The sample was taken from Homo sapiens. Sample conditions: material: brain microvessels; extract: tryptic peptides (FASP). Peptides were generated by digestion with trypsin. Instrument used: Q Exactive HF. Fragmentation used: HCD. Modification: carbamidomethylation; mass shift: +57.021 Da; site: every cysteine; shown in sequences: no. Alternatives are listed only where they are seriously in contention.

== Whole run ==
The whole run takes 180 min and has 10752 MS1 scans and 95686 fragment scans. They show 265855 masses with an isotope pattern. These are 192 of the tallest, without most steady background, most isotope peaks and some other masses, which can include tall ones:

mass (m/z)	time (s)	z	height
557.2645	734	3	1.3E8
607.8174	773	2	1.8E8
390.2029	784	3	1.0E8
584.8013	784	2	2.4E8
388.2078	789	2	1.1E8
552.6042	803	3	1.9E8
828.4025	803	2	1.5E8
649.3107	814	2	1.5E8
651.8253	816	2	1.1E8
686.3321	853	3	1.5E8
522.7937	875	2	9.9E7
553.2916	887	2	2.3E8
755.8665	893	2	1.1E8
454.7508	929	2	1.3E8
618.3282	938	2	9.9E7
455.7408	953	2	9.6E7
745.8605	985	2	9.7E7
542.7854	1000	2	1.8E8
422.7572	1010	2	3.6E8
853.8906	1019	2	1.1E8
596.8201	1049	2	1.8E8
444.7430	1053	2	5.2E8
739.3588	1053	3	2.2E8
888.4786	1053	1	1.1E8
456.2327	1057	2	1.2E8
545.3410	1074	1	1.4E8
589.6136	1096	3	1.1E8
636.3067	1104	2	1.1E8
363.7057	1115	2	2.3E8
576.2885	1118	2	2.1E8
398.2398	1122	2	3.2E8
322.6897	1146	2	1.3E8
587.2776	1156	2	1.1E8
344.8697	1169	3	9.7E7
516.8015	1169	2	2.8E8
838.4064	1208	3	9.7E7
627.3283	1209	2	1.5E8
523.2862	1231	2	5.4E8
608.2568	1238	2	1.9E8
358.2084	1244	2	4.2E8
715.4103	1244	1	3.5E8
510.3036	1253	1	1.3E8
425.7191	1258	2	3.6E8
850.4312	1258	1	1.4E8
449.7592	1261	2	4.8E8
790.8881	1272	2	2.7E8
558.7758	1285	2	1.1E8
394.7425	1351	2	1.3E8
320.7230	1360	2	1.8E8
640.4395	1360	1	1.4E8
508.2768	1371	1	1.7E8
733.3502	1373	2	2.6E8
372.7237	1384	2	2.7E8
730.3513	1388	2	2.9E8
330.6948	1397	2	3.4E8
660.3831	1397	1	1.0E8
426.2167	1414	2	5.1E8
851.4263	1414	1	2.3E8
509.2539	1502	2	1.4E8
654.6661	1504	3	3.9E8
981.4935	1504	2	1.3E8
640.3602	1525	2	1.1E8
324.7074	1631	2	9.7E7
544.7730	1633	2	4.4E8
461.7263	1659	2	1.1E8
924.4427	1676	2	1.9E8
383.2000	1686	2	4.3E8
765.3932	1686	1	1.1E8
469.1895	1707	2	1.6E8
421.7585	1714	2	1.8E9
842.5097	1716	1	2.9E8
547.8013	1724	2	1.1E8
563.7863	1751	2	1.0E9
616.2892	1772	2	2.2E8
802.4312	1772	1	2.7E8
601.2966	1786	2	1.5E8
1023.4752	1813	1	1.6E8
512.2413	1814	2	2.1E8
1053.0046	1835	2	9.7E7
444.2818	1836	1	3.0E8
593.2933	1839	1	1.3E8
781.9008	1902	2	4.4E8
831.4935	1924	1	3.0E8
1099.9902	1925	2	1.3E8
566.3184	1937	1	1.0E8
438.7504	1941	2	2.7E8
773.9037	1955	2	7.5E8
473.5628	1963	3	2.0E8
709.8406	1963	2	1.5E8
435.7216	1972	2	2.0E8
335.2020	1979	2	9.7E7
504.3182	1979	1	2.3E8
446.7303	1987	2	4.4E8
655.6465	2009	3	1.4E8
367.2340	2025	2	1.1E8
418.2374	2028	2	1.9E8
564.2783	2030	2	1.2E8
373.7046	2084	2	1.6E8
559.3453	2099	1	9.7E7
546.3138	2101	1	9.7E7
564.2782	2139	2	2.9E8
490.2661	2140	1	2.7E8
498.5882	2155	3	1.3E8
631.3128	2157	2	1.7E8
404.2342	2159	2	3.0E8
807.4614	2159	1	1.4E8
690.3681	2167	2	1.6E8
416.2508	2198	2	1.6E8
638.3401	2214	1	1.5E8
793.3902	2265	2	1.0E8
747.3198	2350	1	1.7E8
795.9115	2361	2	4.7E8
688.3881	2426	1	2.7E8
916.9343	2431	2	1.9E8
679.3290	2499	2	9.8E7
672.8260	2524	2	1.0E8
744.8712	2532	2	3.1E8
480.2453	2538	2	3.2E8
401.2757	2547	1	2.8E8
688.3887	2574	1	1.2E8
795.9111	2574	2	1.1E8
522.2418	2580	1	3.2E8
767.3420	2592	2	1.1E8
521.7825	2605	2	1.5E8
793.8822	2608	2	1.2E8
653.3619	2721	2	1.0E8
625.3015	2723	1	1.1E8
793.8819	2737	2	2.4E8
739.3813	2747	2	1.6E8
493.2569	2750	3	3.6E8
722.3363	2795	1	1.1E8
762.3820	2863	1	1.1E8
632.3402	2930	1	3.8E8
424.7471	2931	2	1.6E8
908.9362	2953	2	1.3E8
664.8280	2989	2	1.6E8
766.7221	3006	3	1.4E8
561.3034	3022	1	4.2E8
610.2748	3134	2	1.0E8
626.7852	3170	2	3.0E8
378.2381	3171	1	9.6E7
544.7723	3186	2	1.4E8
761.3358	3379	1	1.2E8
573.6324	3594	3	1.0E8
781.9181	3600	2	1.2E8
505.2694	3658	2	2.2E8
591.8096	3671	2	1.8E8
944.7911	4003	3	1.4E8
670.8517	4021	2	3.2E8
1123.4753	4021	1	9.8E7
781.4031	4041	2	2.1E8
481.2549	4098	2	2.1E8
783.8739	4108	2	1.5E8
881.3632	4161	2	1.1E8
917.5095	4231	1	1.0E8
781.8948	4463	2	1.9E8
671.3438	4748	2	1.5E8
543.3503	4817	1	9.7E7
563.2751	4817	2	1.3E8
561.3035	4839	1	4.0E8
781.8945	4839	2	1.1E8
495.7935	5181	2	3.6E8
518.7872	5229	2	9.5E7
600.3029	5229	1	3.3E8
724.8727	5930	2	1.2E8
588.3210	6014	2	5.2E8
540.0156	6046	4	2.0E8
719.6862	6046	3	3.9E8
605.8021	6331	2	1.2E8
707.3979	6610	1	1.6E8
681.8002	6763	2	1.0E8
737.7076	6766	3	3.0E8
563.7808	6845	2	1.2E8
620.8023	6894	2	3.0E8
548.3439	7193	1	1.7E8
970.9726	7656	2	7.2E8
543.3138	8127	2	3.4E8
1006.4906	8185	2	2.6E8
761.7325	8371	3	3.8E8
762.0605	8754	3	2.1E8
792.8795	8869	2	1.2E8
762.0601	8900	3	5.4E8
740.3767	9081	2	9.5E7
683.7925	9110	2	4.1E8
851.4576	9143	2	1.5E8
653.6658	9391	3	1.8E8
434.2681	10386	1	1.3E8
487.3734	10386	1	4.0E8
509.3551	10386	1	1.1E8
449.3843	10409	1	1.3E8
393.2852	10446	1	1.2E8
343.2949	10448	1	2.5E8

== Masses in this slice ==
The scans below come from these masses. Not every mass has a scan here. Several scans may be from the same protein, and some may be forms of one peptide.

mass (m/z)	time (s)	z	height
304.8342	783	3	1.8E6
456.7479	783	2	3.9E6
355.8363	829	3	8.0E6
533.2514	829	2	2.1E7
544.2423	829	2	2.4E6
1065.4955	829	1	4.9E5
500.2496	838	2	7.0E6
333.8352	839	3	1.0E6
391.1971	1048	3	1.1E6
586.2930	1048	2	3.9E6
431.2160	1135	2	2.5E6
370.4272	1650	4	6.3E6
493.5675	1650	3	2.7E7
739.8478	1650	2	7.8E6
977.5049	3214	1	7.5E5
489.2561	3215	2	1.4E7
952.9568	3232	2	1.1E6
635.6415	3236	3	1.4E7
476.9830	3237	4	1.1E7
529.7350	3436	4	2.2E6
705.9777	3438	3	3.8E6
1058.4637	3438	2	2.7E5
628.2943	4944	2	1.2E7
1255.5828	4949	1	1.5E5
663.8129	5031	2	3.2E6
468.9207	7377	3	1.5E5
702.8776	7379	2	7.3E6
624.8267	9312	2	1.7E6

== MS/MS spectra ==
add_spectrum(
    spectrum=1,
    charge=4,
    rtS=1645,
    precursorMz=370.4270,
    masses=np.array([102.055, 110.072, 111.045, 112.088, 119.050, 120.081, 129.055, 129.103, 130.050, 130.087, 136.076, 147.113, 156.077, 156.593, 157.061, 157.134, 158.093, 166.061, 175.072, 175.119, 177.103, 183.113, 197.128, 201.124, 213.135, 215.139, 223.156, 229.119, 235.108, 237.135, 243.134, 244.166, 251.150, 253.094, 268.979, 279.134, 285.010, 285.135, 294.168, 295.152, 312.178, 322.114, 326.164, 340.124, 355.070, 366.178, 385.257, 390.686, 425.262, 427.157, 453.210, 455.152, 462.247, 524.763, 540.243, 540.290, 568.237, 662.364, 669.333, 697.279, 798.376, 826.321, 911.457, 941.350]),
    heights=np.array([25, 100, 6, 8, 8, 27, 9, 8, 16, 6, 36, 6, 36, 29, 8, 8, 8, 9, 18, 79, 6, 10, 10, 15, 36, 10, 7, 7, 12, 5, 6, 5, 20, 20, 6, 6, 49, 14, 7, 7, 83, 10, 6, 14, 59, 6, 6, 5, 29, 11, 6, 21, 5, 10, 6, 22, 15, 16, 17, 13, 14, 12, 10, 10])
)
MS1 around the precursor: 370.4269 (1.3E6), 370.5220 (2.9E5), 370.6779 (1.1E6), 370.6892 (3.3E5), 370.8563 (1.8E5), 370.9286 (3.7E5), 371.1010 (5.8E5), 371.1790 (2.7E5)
Interpreted peaks: y1 +R (175.119) | y2 +H (312.178) | y2++ (156.593) | y3 +I (425.262) | y3++ (213.135) | y4 +D (540.290) | y5 +E (669.333) | y6 +E (798.376) | y7 +L (911.457) | y8++ +H (524.763) | b2 +LD (229.119) | b5 +SDH (568.237) | y1-NH3 (158.093) | y2-H2O (294.168) | y2-NH3 (295.152) | y5-H2O++ (326.164) | y6-H2O++ (390.686) | a2 (201.124) | a5 (540.243) | LE-CO internal (215.139) | HL-CO internal (223.156) | LE internal (243.134) | HL internal (251.150) | DH internal (253.094) | SDH-H2O internal (322.114) | SDH internal (340.124) | DHL internal (366.178) | SDHL internal (453.210) | DSDH internal (455.152) | imm. E (102.055) | imm. H (110.072) | imm. R-NH3 (112.088)
Top hit: LDSDHLEEDIHR (99%)

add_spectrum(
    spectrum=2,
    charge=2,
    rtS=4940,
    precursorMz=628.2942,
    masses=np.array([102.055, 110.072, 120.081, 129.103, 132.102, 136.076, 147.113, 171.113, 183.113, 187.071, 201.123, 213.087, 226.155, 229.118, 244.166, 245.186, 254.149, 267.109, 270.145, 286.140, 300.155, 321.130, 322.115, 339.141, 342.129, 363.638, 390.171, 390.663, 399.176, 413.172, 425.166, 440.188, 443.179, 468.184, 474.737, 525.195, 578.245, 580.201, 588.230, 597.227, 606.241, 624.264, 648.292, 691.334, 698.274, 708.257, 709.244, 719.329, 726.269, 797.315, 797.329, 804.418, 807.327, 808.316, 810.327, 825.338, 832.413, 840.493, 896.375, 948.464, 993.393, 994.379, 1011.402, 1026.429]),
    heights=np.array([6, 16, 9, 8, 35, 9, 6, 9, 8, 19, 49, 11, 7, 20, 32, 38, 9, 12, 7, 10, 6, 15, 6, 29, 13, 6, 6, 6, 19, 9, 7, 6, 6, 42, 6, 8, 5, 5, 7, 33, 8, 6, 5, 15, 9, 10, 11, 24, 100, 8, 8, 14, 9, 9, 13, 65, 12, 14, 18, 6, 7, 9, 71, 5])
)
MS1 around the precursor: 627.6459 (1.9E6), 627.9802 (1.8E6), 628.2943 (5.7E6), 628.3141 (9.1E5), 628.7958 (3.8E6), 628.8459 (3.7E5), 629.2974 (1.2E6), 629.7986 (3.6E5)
Interpreted peaks: y1 +L (132.102) | y2 +L (245.186) | b3 +SNH (339.141) | b4 +E (468.184) | b5 +E (597.227) | b6 +E (726.269) | b6++ (363.638) | b7 +V (825.338) | b7++ (413.172) | b8 +A (896.375) | b9 +D (1011.402) | b3-H2O (321.130) | b3-NH3 (322.115) | b5-NH3 (580.201) | b6-H2O (708.257) | b6-NH3 (709.244) | b7-H2O (807.327) | b7-NH3 (808.316) | b9-H2O (993.393) | b9-NH3 (994.379) | a4 (440.188) | a6 (698.274) | VA internal (171.113) | AD internal (187.071) | EV-CO internal (201.123) | EV internal (229.118) | HE internal (267.109) | VAD internal (286.140) | EVA internal (300.155) | HEEE internal (525.195) | imm. E (102.055) | imm. H (110.072)
Top hit: SNHEEEVADLL (99%)

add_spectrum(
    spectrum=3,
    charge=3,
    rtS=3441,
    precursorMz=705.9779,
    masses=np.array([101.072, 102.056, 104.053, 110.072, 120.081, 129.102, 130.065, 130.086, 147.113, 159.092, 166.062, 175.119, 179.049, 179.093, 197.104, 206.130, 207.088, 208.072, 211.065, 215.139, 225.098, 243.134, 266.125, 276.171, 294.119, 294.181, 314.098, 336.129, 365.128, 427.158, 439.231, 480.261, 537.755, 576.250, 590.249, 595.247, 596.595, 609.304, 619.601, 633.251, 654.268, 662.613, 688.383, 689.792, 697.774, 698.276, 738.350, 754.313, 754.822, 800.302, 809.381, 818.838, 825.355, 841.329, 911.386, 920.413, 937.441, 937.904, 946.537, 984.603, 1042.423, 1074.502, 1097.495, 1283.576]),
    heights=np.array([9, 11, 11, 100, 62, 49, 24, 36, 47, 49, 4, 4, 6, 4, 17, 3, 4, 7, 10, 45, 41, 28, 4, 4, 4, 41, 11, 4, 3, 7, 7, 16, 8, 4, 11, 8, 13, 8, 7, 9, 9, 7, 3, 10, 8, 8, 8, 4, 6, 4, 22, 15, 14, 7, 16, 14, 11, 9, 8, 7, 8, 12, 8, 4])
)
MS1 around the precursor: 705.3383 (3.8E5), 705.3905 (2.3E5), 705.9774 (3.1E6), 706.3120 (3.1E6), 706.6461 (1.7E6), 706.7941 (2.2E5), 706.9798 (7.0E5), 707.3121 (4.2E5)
Interpreted peaks: y1 +K (147.113) | y2 +F (294.181) | y3 +W (480.261) | y4 +E (609.304) | y5 +E (738.350) | y6 +A (809.381) | y7 +Q (937.441) | y8 +H (1074.502) | y8++ (537.755) | y13++ (825.355) | b2 +LE (243.134) | b8 (911.386) | b9 +M (1042.423) | b10++ +H (590.249) | b12++ +QA (689.792) | b13++ +E (754.313) | b14++ +E (818.838) | y1-H2O (129.102) | y1-NH3 (130.086) | y2-H2O (276.171) | y7-NH3 (920.413) | a2 (215.139) | SH-CO internal (197.104) | SH-H2O internal (207.088) | SH internal (225.098) | HQ internal (266.125) | SHSD internal (427.158) | imm. Q (101.072) | imm. E (102.056) | imm. M (104.053) | imm. H (110.072) | imm. F (120.081) | imm. W (159.092) | b13++ iso1 (754.822)
Top hit: LESHSDQNMHQAEEWFK (99%)

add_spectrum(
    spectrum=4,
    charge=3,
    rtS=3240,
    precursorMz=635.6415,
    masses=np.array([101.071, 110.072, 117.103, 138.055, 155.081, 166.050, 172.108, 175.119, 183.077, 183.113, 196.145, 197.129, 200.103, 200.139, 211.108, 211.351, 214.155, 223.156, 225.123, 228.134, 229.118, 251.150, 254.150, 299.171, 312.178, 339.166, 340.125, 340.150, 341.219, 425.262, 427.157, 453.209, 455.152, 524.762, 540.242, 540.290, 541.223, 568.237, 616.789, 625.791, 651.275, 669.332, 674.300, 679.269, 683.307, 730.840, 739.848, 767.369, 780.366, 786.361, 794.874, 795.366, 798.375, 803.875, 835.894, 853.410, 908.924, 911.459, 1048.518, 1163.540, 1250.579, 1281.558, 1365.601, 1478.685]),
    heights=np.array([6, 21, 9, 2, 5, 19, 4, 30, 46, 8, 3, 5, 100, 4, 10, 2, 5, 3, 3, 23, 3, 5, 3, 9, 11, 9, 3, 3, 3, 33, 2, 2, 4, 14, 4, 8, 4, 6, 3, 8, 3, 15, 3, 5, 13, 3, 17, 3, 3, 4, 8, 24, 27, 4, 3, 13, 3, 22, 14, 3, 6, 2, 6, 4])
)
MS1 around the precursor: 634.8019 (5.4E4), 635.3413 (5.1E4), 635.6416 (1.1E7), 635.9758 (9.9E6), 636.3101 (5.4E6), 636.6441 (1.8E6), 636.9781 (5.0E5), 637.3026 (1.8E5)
Compared with scan 1, the neutral mass is about 426.22 Da heavier. Shared peaks include scan 1's y1, y2, y3, y4, y5, y6, y7 and y8++.
Interpreted peaks: y1 +R (175.119) | y2 +H (312.178) | y3 +I (425.262) | y4 +D (540.290) | y5 +E (669.332) | y6 +E (798.375) | y7 +L (911.459) | y8 +H (1048.518) | y8++ (524.762) | y9 +D (1163.540) | y10 +S (1250.579) | y10++ (625.791) | y11 +D (1365.601) | y12 +L (1478.685) | y12++ (739.848) | y13++ +Q (803.875) | y14++ +V (853.410) | b2 +AQ (200.103) | b3 +V (299.171) | y6-H2O (780.366) | y10-H2O++ (616.789) | y12-H2O++ (730.840) | y13-H2O++ (794.874) | y13-NH3++ (795.366) | y15-NH3++ (908.924) | b2-NH3 (183.077) | a2 (172.108) | QV-CO internal (200.139) | HL-CO internal (223.156) | QV internal (228.134) | LD internal (229.118) | HL internal (251.150) | SDH internal (340.125) | VQL internal (341.219) | SDHL internal (453.209) | DSDH internal (455.152) | imm. Q (101.071) | imm. H (110.072)
Top hit: AQVQLDSDHLEEDIHR (99%)

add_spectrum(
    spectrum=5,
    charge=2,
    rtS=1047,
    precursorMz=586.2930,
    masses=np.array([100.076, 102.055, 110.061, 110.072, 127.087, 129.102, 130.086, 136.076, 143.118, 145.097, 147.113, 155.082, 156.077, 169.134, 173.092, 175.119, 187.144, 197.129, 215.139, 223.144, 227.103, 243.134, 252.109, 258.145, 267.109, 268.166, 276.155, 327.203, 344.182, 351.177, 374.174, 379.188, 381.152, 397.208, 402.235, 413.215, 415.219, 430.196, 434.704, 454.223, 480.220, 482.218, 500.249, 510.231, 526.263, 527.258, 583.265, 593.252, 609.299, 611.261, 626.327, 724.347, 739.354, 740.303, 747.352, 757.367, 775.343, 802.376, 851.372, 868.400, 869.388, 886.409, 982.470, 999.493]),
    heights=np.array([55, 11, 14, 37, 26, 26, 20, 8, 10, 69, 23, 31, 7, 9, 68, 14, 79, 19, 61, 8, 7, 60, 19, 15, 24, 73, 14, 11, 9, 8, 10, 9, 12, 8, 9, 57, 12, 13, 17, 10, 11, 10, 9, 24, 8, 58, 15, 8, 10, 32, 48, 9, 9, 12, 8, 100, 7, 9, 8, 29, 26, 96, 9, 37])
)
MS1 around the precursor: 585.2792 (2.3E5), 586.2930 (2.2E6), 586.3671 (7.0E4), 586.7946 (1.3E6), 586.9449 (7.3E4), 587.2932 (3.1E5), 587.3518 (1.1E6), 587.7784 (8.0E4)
Interpreted peaks: y1 +K (147.113) | y2 +E (276.155) | y3 +H (413.215) | y4 +N (527.258) | y5 +V (626.327) | y6 +M (757.367) | y6++ (379.188) | y7 +E (886.409) | y8 +L (999.493) | y8++ (500.249) | b2 +AT (173.092) | b4 +LE (415.219) | y1-H2O (129.102) | y1-NH3 (130.086) | y2-H2O (258.145) | y4-NH3 (510.231) | y5-NH3 (609.299) | y6-H2O (739.354) | y7-H2O (868.400) | y7-NH3 (869.388) | y7-H2O++ (434.704) | y8-NH3 (982.470) | b2-H2O (155.082) | b3-H2O (268.166) | b4-H2O (397.208) | a2 (145.097) | TL-CO internal (187.144) | TL-H2O internal (197.129) | TL internal (215.139) | LE internal (243.134) | NH internal (252.109) | HE internal (267.109) | TLE internal (344.182) | VNH internal (351.177) | LEM internal (374.174) | NHE internal (381.152) | VNHE internal (480.220) | MVNH internal (482.218) | imm. E (102.055) | imm. H (110.072)
Top hit: ATLEMVNHEK (99%)

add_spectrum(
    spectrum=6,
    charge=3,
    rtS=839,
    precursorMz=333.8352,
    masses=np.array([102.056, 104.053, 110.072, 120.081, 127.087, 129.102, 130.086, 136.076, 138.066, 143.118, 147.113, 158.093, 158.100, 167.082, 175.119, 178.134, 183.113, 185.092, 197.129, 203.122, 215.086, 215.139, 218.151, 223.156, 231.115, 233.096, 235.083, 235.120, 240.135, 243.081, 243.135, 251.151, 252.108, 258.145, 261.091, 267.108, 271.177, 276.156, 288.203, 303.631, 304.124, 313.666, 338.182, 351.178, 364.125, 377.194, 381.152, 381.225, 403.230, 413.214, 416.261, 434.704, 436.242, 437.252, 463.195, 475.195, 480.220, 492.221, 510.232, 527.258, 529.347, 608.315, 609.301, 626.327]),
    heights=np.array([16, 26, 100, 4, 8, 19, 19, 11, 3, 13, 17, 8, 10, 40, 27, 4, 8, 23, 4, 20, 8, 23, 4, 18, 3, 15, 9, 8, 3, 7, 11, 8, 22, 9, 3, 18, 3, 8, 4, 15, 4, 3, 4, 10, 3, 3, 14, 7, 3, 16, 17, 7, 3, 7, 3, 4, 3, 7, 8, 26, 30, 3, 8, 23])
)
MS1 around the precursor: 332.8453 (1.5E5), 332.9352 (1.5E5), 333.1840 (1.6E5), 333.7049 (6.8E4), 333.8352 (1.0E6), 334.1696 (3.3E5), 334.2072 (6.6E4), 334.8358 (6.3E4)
Compared with scan 5, this peptide measures about 172.09 Da lighter. Shared peaks include scan 5's y1, y2, y3, y4 and y5. Moved by the same mass: scan 5's b4 to 243.135 (b2 here).
Interpreted peaks: y1 +K (147.113) | y2 +E (276.156) | y3 +H (413.214) | y4 +N (527.258) | y5 +V (626.327) | y5++ (313.666) | b2 +LE (243.135) | y1-H2O (129.102) | y1-NH3 (130.086) | y2-H2O (258.145) | y4-NH3 (510.232) | y5-H2O (608.315) | y5-NH3 (609.301) | y7-H2O++ (434.704) | a2 (215.139) | VNH internal (351.178) | NHE internal (381.152) | VNHE internal (480.220) | imm. E (102.056) | imm. M (104.053) | imm. H (110.072)
Top hit: LEMVNHEK (99%)

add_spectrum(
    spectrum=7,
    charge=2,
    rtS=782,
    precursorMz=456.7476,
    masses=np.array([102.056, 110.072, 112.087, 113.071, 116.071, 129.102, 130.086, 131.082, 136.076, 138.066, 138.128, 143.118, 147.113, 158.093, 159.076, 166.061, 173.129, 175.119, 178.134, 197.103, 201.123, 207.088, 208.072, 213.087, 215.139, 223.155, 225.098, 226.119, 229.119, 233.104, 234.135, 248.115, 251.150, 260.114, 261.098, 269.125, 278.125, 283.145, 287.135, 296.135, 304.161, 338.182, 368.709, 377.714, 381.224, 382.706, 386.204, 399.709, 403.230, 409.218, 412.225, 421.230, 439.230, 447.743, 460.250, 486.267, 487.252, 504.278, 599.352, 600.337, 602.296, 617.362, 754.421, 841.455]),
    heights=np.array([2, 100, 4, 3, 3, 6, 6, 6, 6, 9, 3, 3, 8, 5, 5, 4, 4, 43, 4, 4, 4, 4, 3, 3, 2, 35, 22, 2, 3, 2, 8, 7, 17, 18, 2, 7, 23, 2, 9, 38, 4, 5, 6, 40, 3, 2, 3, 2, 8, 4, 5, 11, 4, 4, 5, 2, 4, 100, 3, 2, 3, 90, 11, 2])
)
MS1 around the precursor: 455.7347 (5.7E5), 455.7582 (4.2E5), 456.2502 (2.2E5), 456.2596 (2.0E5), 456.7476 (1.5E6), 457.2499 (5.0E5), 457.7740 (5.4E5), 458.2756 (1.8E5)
Interpreted peaks: y1 +R (175.119) | y2 +E (304.161) | y3 +V (403.230) | y4 +T (504.278) | y5 +I (617.362) | y6 +H (754.421) | y6++ (377.714) | y7 +S (841.455) | y7++ (421.230) | b2 +AS (159.076) | b3 +H (296.135) | b4 +I (409.218) | y1-NH3 (158.093) | y2-NH3 (287.135) | y3-NH3 (386.204) | y4-H2O (486.267) | y4-NH3 (487.252) | y5-H2O (599.352) | y5-NH3 (600.337) | y6-H2O++ (368.709) | y7-H2O++ (412.225) | b3-H2O (278.125) | a2 (131.082) | a4 (381.224) | precursor-H2O++ (447.743) | TV-CO internal (173.129) | SH-CO internal (197.103) | TV internal (201.123) | SH-H2O internal (207.088) | IT internal (215.139) | HI-CO internal (223.155) | SH internal (225.098) | VE internal (229.119) | HI internal (251.150) | SHI internal (338.182) | SHIT internal (439.230) | imm. E (102.056) | imm. H (110.072) | imm. R-NH3 (112.087)
Top hit: ASHITVER (99%)

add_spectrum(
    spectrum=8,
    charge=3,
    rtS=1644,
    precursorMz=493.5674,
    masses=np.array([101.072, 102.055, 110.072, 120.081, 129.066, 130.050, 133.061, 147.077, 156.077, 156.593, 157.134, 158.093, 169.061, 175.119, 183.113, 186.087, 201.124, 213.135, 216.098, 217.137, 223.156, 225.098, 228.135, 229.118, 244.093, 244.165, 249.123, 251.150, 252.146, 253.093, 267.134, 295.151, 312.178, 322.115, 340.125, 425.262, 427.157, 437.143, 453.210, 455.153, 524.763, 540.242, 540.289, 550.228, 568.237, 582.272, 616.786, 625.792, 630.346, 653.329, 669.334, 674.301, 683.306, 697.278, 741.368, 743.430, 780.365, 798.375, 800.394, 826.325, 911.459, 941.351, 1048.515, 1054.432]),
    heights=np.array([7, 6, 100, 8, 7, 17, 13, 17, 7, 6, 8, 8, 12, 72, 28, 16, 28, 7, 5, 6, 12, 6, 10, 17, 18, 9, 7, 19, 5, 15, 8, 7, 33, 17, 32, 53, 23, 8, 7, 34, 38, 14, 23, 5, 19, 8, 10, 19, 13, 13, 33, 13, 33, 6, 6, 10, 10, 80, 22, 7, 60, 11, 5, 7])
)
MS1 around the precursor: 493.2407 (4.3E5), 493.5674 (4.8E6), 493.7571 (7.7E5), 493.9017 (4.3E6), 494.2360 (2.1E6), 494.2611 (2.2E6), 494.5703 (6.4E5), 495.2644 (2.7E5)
Same neutral mass as scan 1, in a different charge state and at about the same time. Recurring here: that scan's y2++, y3, y3++, y4, y5, y6, y7 and y8++.
Interpreted peaks: y1 +R (175.119) | y2 +H (312.178) | y2++ (156.593) | y3 +I (425.262) | y3++ (213.135) | y4 +D (540.289) | y5 +E (669.334) | y6 +E (798.375) | y7 +L (911.459) | y8 +H (1048.515) | y8++ (524.763) | y9++ +D (582.272) | y10++ +S (625.792) | y11++ +D (683.306) | b2 +LD (229.118) | b5 +SDH (568.237) | b9 (1054.432) | y1-NH3 (158.093) | y2-NH3 (295.151) | y6-H2O (780.365) | y10-H2O++ (616.786) | y11-H2O++ (674.301) | b5-H2O (550.228) | a2 (201.124) | a5 (540.242) | HL-CO internal (223.156) | DH-CO internal (225.098) | HL internal (251.150) | DH internal (253.093) | SDH-H2O internal (322.115) | SDH internal (340.125) | SDHL internal (453.210) | DSDH internal (455.153) | imm. E (102.055) | imm. H (110.072)
Top hit: LDSDHLEEDIHR (99%)

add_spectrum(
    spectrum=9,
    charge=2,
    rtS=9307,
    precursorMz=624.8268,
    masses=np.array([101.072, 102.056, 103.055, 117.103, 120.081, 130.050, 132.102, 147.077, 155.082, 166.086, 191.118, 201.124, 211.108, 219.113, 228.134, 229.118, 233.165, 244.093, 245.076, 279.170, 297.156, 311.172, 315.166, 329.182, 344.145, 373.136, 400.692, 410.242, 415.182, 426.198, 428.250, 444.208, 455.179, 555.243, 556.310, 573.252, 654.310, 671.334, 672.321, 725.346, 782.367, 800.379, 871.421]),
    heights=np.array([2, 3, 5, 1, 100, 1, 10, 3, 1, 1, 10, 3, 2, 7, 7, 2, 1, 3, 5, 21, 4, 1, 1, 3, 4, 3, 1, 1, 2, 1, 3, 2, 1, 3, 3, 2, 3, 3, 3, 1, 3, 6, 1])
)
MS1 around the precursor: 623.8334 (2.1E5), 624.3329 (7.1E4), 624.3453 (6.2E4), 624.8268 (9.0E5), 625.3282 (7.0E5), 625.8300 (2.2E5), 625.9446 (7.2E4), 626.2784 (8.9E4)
Interpreted peaks: y1 +L (132.102) | y2 +F (279.170) | b2 +VQ (228.134) | b3 +S (315.166) | b4 +L (428.250) | b5 +Q (556.310) | b6 +D (671.334) | b7 +E (800.379) | b2-NH3 (211.108) | b3-H2O (297.156) | b4-H2O (410.242) | b6-NH3 (654.310) | b7-H2O (782.367) | AF-CO internal (191.118) | SL internal (201.124) | AF internal (219.113) | EV internal (229.118) | QD internal (244.093) | DE internal (245.076) | QSL-H2O internal (311.172) | QSL internal (329.182) | DEV internal (344.145) | QDE internal (373.136) | DEVA internal (415.182) | SLQD internal (444.208) | imm. Q (101.072) | imm. E (102.056) | imm. F (120.081)
Top hit: VQSLQDEVAFL (99%)

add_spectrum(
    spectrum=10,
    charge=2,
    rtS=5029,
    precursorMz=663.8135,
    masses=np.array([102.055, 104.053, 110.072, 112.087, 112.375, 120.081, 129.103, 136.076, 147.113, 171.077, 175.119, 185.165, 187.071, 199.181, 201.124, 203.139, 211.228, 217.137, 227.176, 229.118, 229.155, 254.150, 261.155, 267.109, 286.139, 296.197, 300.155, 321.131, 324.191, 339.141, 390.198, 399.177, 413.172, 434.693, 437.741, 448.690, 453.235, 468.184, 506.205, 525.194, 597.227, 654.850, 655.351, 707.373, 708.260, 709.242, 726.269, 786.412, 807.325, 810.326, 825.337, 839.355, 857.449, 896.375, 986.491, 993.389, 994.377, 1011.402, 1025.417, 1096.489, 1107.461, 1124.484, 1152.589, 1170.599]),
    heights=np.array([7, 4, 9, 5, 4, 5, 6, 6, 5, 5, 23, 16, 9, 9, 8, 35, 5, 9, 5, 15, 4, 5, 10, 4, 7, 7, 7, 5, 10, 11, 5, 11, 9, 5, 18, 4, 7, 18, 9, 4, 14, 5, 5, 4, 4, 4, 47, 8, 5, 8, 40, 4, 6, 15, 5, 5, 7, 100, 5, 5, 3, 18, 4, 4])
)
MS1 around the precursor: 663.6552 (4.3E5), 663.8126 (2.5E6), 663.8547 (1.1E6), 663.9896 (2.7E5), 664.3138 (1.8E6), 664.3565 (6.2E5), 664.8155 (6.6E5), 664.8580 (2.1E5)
Compared with scan 2, the neutral mass is about 71.04 Da heavier. Recurring here: scan 2's b3, b4, b5, b6, b7, b7++, b8 and b9. Moved by the same mass: scan 2's y1 to 203.139 (y2 here).
Interpreted peaks: y2 +LA (203.139) | b3 +SNH (339.141) | b4 +E (468.184) | b5 +E (597.227) | b6 +E (726.269) | b7 +V (825.337) | b7++ (413.172) | b8 +A (896.375) | b8++ (448.690) | b9 +D (1011.402) | b9++ (506.205) | b10 +L (1124.484) | b3-H2O (321.131) | b6-H2O (708.260) | b6-NH3 (709.242) | b7-H2O (807.325) | b9-H2O (993.389) | b9-NH3 (994.377) | b10-NH3 (1107.461) | a10 (1096.489) | AD internal (187.071) | LL-CO internal (199.181) | EV-CO internal (201.124) | LL internal (227.176) | EV internal (229.118) | HE internal (267.109) | VAD internal (286.139) | EVA internal (300.155) | HEEE internal (525.194) | imm. E (102.055) | imm. H (110.072)
Top hit: SNHEEEVADLLA (99%)

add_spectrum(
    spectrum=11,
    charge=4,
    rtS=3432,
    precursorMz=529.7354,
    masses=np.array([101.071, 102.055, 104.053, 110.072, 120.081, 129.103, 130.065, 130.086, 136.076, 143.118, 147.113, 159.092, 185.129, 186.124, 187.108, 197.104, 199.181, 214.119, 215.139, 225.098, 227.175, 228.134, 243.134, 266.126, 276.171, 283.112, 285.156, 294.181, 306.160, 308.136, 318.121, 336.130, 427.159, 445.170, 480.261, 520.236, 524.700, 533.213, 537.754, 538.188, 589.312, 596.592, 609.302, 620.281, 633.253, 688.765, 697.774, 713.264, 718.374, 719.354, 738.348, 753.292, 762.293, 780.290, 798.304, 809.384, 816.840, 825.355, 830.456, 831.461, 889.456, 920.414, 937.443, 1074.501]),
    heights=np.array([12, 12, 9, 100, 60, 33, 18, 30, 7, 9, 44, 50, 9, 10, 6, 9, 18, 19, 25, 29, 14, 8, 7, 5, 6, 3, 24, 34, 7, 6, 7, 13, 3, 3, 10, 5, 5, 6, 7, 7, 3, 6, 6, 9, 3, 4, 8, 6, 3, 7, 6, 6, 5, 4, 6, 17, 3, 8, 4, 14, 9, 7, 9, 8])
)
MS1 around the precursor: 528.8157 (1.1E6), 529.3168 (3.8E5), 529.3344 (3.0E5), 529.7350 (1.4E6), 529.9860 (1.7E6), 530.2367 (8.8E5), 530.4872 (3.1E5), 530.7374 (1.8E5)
Same neutral mass as scan 3, in a different charge state and at about the same time. Shared peaks include that scan's y3, y4, y5, y6, y7, y8, y8++ and y13++.
Interpreted peaks: y1 +K (147.113) | y2 +F (294.181) | y3 +W (480.261) | y4 +E (609.302) | y5 +E (738.348) | y6 +A (809.384) | y7 +Q (937.443) | y8 +H (1074.501) | y8++ (537.754) | y13++ (825.355) | b2 +LE (243.134) | y1-H2O (129.103) | y1-NH3 (130.086) | y2-H2O (276.171) | y7-NH3 (920.414) | y13-NH3++ (816.840) | a2 (215.139) | SH-CO internal (197.104) | SH internal (225.098) | HQ internal (266.126) | SHSD internal (427.159) | EEW internal (445.170) | imm. Q (101.071) | imm. E (102.055) | imm. M (104.053) | imm. H (110.072) | imm. F (120.081) | imm. W (159.092)
Top hit: LESHSDQNMHQAEEWFK (99%)

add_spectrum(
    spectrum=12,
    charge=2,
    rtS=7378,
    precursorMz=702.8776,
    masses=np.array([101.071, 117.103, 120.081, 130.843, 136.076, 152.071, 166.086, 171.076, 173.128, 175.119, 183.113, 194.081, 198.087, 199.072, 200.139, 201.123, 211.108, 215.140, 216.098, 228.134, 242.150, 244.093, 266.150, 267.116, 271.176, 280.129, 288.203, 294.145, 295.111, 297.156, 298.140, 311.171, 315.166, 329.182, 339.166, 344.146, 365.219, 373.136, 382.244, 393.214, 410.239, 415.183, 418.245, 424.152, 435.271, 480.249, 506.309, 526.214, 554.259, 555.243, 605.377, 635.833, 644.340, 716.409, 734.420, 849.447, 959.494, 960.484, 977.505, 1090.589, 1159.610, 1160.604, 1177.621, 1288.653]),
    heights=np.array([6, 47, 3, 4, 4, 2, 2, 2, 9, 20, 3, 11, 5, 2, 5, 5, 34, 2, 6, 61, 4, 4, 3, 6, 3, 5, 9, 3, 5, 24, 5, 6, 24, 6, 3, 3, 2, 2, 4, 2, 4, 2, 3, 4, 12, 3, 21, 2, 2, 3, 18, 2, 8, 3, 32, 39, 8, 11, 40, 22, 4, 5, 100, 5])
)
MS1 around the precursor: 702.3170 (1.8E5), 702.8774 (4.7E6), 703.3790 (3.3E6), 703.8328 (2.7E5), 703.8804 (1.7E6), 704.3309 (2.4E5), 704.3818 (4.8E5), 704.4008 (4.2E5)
Compared with scan 9, the neutral mass is about 156.10 Da heavier. The peaks in common include scan 9's b2 and b3. Moved by the same mass: scan 9's y1 to 288.203 (y2 here), y2 to 435.271 (y3 here).
Interpreted peaks: y1 +R (175.119) | y2 +L (288.203) | y3 +F (435.271) | y4 +A (506.309) | y5 +V (605.377) | y6 +E (734.420) | y7 +D (849.447) | y8 +Q (977.505) | y9 +L (1090.589) | y10 +S (1177.621) | b2 +VQ (228.134) | b3 +S (315.166) | y2-NH3 (271.176) | y3-NH3 (418.245) | y6-H2O (716.409) | y8-H2O (959.494) | y8-NH3 (960.484) | y8-H2O++ (480.249) | y10-H2O (1159.610) | y10-NH3 (1160.604) | y11-NH3 (1288.653) | y11-H2O++ (644.340) | b2-NH3 (211.108) | b3-H2O (297.156) | b3-NH3 (298.140) | b4-H2O (410.239) | a2 (200.139) | SL-CO internal (173.128) | SL-H2O internal (183.113) | QS-H2O internal (198.087) | SL internal (201.123) | QS internal (216.098) | LQ internal (242.150) | QD internal (244.093) | QSL-H2O internal (311.171) | QSL internal (329.182) | DEV internal (344.146) | QDE internal (373.136) | DEVA internal (415.183) | imm. Q (101.071) | imm. F (120.081)
Top hit: VQSLQDEVAFLR (99%)

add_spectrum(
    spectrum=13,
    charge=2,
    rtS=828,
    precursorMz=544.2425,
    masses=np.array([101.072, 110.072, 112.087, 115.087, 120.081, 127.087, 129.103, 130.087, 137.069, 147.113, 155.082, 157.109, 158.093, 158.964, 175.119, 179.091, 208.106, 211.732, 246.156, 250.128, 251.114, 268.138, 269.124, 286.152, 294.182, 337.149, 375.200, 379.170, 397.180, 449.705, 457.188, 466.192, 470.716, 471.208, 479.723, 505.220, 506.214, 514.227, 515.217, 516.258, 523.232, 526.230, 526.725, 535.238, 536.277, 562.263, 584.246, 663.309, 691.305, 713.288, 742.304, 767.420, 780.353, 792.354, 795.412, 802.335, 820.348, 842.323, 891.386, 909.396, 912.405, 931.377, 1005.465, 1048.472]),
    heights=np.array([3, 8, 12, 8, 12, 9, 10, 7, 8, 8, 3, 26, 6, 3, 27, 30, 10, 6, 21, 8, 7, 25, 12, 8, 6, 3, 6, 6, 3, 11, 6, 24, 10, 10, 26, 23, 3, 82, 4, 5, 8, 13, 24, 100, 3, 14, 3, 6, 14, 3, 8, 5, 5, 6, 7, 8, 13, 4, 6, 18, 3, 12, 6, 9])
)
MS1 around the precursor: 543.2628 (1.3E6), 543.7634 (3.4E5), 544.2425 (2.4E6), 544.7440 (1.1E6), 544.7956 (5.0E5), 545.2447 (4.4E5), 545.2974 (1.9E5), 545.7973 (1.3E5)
Interpreted peaks: y1 +R (175.119) | y2 +A (246.156) | y3 +E(na) (397.180) | y4 +E (526.230) | y6 +FE (802.335) | y7++ +R (479.723) | b2 +ER (286.152) | b4 +FE (562.263) | b5 +E (691.305) | b6 +E(na) (842.323) | b7++ +A (457.188) | y1-H2O (157.109) | y1-NH3 (158.093) | y3-H2O (379.170) | y7-H2O++ (470.716) | y7-NH3++ (471.208) | b2-H2O (268.138) | b2-NH3 (269.124) | b5-H2O++ (337.149) | a5 (663.309) | precursor-H2O++ (535.238) | imm. R-NH3 (112.087) | imm. F (120.081)
Top hit: ERFEEEAR with a sodium ion in place of a proton (+21.982 Da); the site is not settled (90%)

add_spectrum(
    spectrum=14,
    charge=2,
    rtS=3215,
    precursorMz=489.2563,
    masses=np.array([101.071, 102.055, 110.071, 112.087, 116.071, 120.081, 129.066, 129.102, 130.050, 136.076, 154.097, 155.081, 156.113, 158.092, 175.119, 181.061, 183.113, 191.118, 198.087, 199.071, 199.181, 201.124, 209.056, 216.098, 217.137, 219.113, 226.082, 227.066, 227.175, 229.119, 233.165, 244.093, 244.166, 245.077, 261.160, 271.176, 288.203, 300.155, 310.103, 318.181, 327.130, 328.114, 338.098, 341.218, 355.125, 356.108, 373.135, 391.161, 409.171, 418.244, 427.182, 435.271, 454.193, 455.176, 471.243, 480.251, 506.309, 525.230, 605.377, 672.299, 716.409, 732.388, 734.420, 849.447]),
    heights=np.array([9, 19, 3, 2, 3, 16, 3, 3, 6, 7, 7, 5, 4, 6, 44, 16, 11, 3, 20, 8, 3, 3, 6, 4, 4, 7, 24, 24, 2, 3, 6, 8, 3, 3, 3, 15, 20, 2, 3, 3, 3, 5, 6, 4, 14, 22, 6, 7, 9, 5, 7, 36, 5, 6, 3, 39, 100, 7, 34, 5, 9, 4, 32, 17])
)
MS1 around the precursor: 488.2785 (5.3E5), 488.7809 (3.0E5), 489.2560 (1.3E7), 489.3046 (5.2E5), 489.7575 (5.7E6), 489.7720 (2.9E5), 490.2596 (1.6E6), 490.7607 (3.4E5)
Relative to scan 12, this peptide measures about 427.24 Da lighter. The peaks in common include that scan's y1, y2, y3, y4, y5, y6 and y7.
Interpreted peaks: y1 +R (175.119) | y2 +L (288.203) | y3 +F (435.271) | y4 +A (506.309) | y5 +V (605.377) | y6 +E (734.420) | y7 +D (849.447) | b2 +QD (244.093) | b3 +E (373.135) | y1-NH3 (158.092) | y2-NH3 (271.176) | y3-NH3 (418.244) | y6-H2O (716.409) | b2-H2O (226.082) | b2-NH3 (227.066) | b3-H2O (355.125) | b3-NH3 (356.108) | b4-H2O (454.193) | b4-NH3 (455.176) | b5-H2O (525.230) | b6-H2O (672.299) | a1 (101.071) | a2 (216.098) | precursor-H2O++ (480.251) | AF-CO internal (191.118) | EV-CO internal (201.124) | AF internal (219.113) | EV internal (229.119) | FL-CO internal (233.165) | DE internal (245.077) | FL internal (261.160) | EVA internal (300.155) | VAF internal (318.181) | imm. E (102.055) | imm. R-NH3 (112.087) | imm. F (120.081)
Top hit: QDEVAFLR (99%)

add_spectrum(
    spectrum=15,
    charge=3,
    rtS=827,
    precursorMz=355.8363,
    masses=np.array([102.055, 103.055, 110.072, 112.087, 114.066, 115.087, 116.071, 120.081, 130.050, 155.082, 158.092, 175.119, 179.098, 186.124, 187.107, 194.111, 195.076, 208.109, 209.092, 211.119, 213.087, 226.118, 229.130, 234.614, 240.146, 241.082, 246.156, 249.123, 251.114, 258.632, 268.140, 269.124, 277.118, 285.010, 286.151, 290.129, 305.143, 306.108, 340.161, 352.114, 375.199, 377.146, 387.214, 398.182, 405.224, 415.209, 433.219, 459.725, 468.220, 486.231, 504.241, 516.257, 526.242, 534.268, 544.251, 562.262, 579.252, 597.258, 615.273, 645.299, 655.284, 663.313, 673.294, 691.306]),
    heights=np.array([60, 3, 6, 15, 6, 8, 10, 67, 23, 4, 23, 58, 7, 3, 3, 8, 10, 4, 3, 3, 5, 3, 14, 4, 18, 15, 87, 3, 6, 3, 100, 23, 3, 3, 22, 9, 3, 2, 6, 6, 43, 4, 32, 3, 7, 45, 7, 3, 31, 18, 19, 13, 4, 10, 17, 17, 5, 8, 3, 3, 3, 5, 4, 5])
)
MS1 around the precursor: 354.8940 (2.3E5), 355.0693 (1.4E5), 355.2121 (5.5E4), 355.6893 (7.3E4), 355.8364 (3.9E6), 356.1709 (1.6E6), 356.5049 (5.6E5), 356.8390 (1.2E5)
Against scan 13, this peptide measures about 21.98 Da lighter. Recurring here: scan 13's b2, b4, b5, y1 and y2. Moved by the same mass: scan 13's y3 to 375.199, y4 to 504.241.
Interpreted peaks: y1 +R (175.119) | y2 +A (246.156) | y3 +E (375.199) | y4 +E (504.241) | b2 +ER (286.151) | b3 +F (433.219) | b4 +E (562.262) | b5 +E (691.306) | y1-NH3 (158.092) | y2-NH3 (229.130) | y3-H2O++ (179.098) | y4-H2O (486.231) | y5-H2O (615.273) | y7-H2O++ (459.725) | b2-H2O (268.140) | b2-NH3 (269.124) | b3-H2O (415.209) | b3-H2O++ (208.109) | b4-H2O (544.251) | b5-H2O (673.294) | a1 (102.055) | a3 (405.224) | a4 (534.268) | a5 (663.313) | FE-CO internal (249.123) | FE internal (277.118) | imm. R-NH3 (112.087) | imm. F (120.081)
Top hit: ERFEEEAR (99%)

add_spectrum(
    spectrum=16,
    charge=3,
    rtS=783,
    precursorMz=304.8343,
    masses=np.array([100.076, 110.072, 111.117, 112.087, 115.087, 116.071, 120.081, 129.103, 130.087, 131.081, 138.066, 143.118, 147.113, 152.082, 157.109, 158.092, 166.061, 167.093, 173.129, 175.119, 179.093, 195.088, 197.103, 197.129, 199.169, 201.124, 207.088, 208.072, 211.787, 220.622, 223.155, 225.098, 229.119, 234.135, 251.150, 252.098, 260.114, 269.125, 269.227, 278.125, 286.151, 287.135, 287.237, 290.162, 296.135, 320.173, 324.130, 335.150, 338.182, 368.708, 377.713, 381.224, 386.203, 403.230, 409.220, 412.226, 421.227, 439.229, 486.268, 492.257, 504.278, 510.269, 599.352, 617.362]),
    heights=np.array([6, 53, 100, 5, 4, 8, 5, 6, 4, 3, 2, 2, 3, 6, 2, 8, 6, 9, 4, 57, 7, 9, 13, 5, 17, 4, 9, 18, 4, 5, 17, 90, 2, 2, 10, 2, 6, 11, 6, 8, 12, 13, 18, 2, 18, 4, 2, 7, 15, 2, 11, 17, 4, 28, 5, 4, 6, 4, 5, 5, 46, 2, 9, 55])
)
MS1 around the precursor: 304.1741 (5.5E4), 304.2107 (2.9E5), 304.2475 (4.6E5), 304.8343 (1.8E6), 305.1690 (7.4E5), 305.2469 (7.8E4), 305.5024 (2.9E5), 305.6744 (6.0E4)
The same neutral mass as scan 7, in a different charge state and at about the same time. Shared peaks include scan 7's b3, b4, y1, y3, y4, y5, y6++ and y7++.
Interpreted peaks: y1 +R (175.119) | y3 +VE (403.230) | y4 +T (504.278) | y5 +I (617.362) | y6++ +H (377.713) | y7++ +S (421.227) | b3 +ASH (296.135) | b4 +I (409.220) | b5 +T (510.269) | y1-H2O (157.109) | y1-NH3 (158.092) | y2-H2O (286.151) | y2-NH3 (287.135) | y3-NH3 (386.203) | y4-H2O (486.268) | y5-H2O (599.352) | y6-H2O++ (368.708) | y7-H2O++ (412.226) | b3-H2O (278.125) | b5-H2O (492.257) | a2 (131.081) | a4 (381.224) | TV-CO internal (173.129) | SH-CO internal (197.103) | TV internal (201.124) | SH-H2O internal (207.088) | HI-CO internal (223.155) | SH internal (225.098) | VE internal (229.119) | HI internal (251.150) | SHI-H2O internal (320.173) | SHI internal (338.182) | SHIT internal (439.229) | imm. H (110.072) | imm. R-NH3 (112.087)
Top hit: ASHITVER (99%)

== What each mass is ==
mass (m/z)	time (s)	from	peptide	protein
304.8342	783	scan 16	ASHITVER	NEFM
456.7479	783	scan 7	ASHITVER	NEFM
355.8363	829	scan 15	ERFEEEAR	NEFM
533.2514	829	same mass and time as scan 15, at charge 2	ERFEEEAR	NEFM
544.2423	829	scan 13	ERFEEEAR, carrying a sodium ion in place of a proton (+21.982 Da) at an undetermined site	NEFM
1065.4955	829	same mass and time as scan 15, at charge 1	ERFEEEAR	NEFM
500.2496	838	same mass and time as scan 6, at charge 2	LEMVNHEK	NEFM
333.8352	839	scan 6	LEMVNHEK	NEFM
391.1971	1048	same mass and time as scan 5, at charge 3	ATLEMVNHEK	NEFM
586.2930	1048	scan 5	ATLEMVNHEK	NEFM
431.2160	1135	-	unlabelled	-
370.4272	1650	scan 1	LDSDHLEEDIHR	NEFM
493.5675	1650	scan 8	LDSDHLEEDIHR	NEFM
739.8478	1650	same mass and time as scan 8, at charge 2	LDSDHLEEDIHR	NEFM
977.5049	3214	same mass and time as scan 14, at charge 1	QDEVAFLR	NEFM
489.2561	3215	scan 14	QDEVAFLR	NEFM
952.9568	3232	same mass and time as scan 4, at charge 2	AQVQLDSDHLEEDIHR	NEFM
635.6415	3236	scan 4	AQVQLDSDHLEEDIHR	NEFM
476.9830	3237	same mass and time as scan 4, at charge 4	AQVQLDSDHLEEDIHR	NEFM
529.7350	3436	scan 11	LESHSDQNMHQAEEWFK	NEFM
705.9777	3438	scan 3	LESHSDQNMHQAEEWFK	NEFM
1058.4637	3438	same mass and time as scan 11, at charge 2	LESHSDQNMHQAEEWFK	NEFM
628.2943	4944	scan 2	SNHEEEVADLL	NEFM
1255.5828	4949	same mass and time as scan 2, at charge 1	SNHEEEVADLL	NEFM
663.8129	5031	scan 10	SNHEEEVADLLA	NEFM
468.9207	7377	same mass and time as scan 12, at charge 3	VQSLQDEVAFLR	NEFM
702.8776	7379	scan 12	VQSLQDEVAFLR	NEFM
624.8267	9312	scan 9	VQSLQDEVAFL	NEFM

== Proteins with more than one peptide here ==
- Scans 1, 2, 3, 4, 5, 6, 7, 8, 9, 10, 11, 12, 13, 14, 15 and 16: 12 peptides of Neurofilament medium polypeptide (NEFM, P07197). These scans cover residues 159-184, 187-194, 224-247, 251-258 and 277-293 of its 916 residues.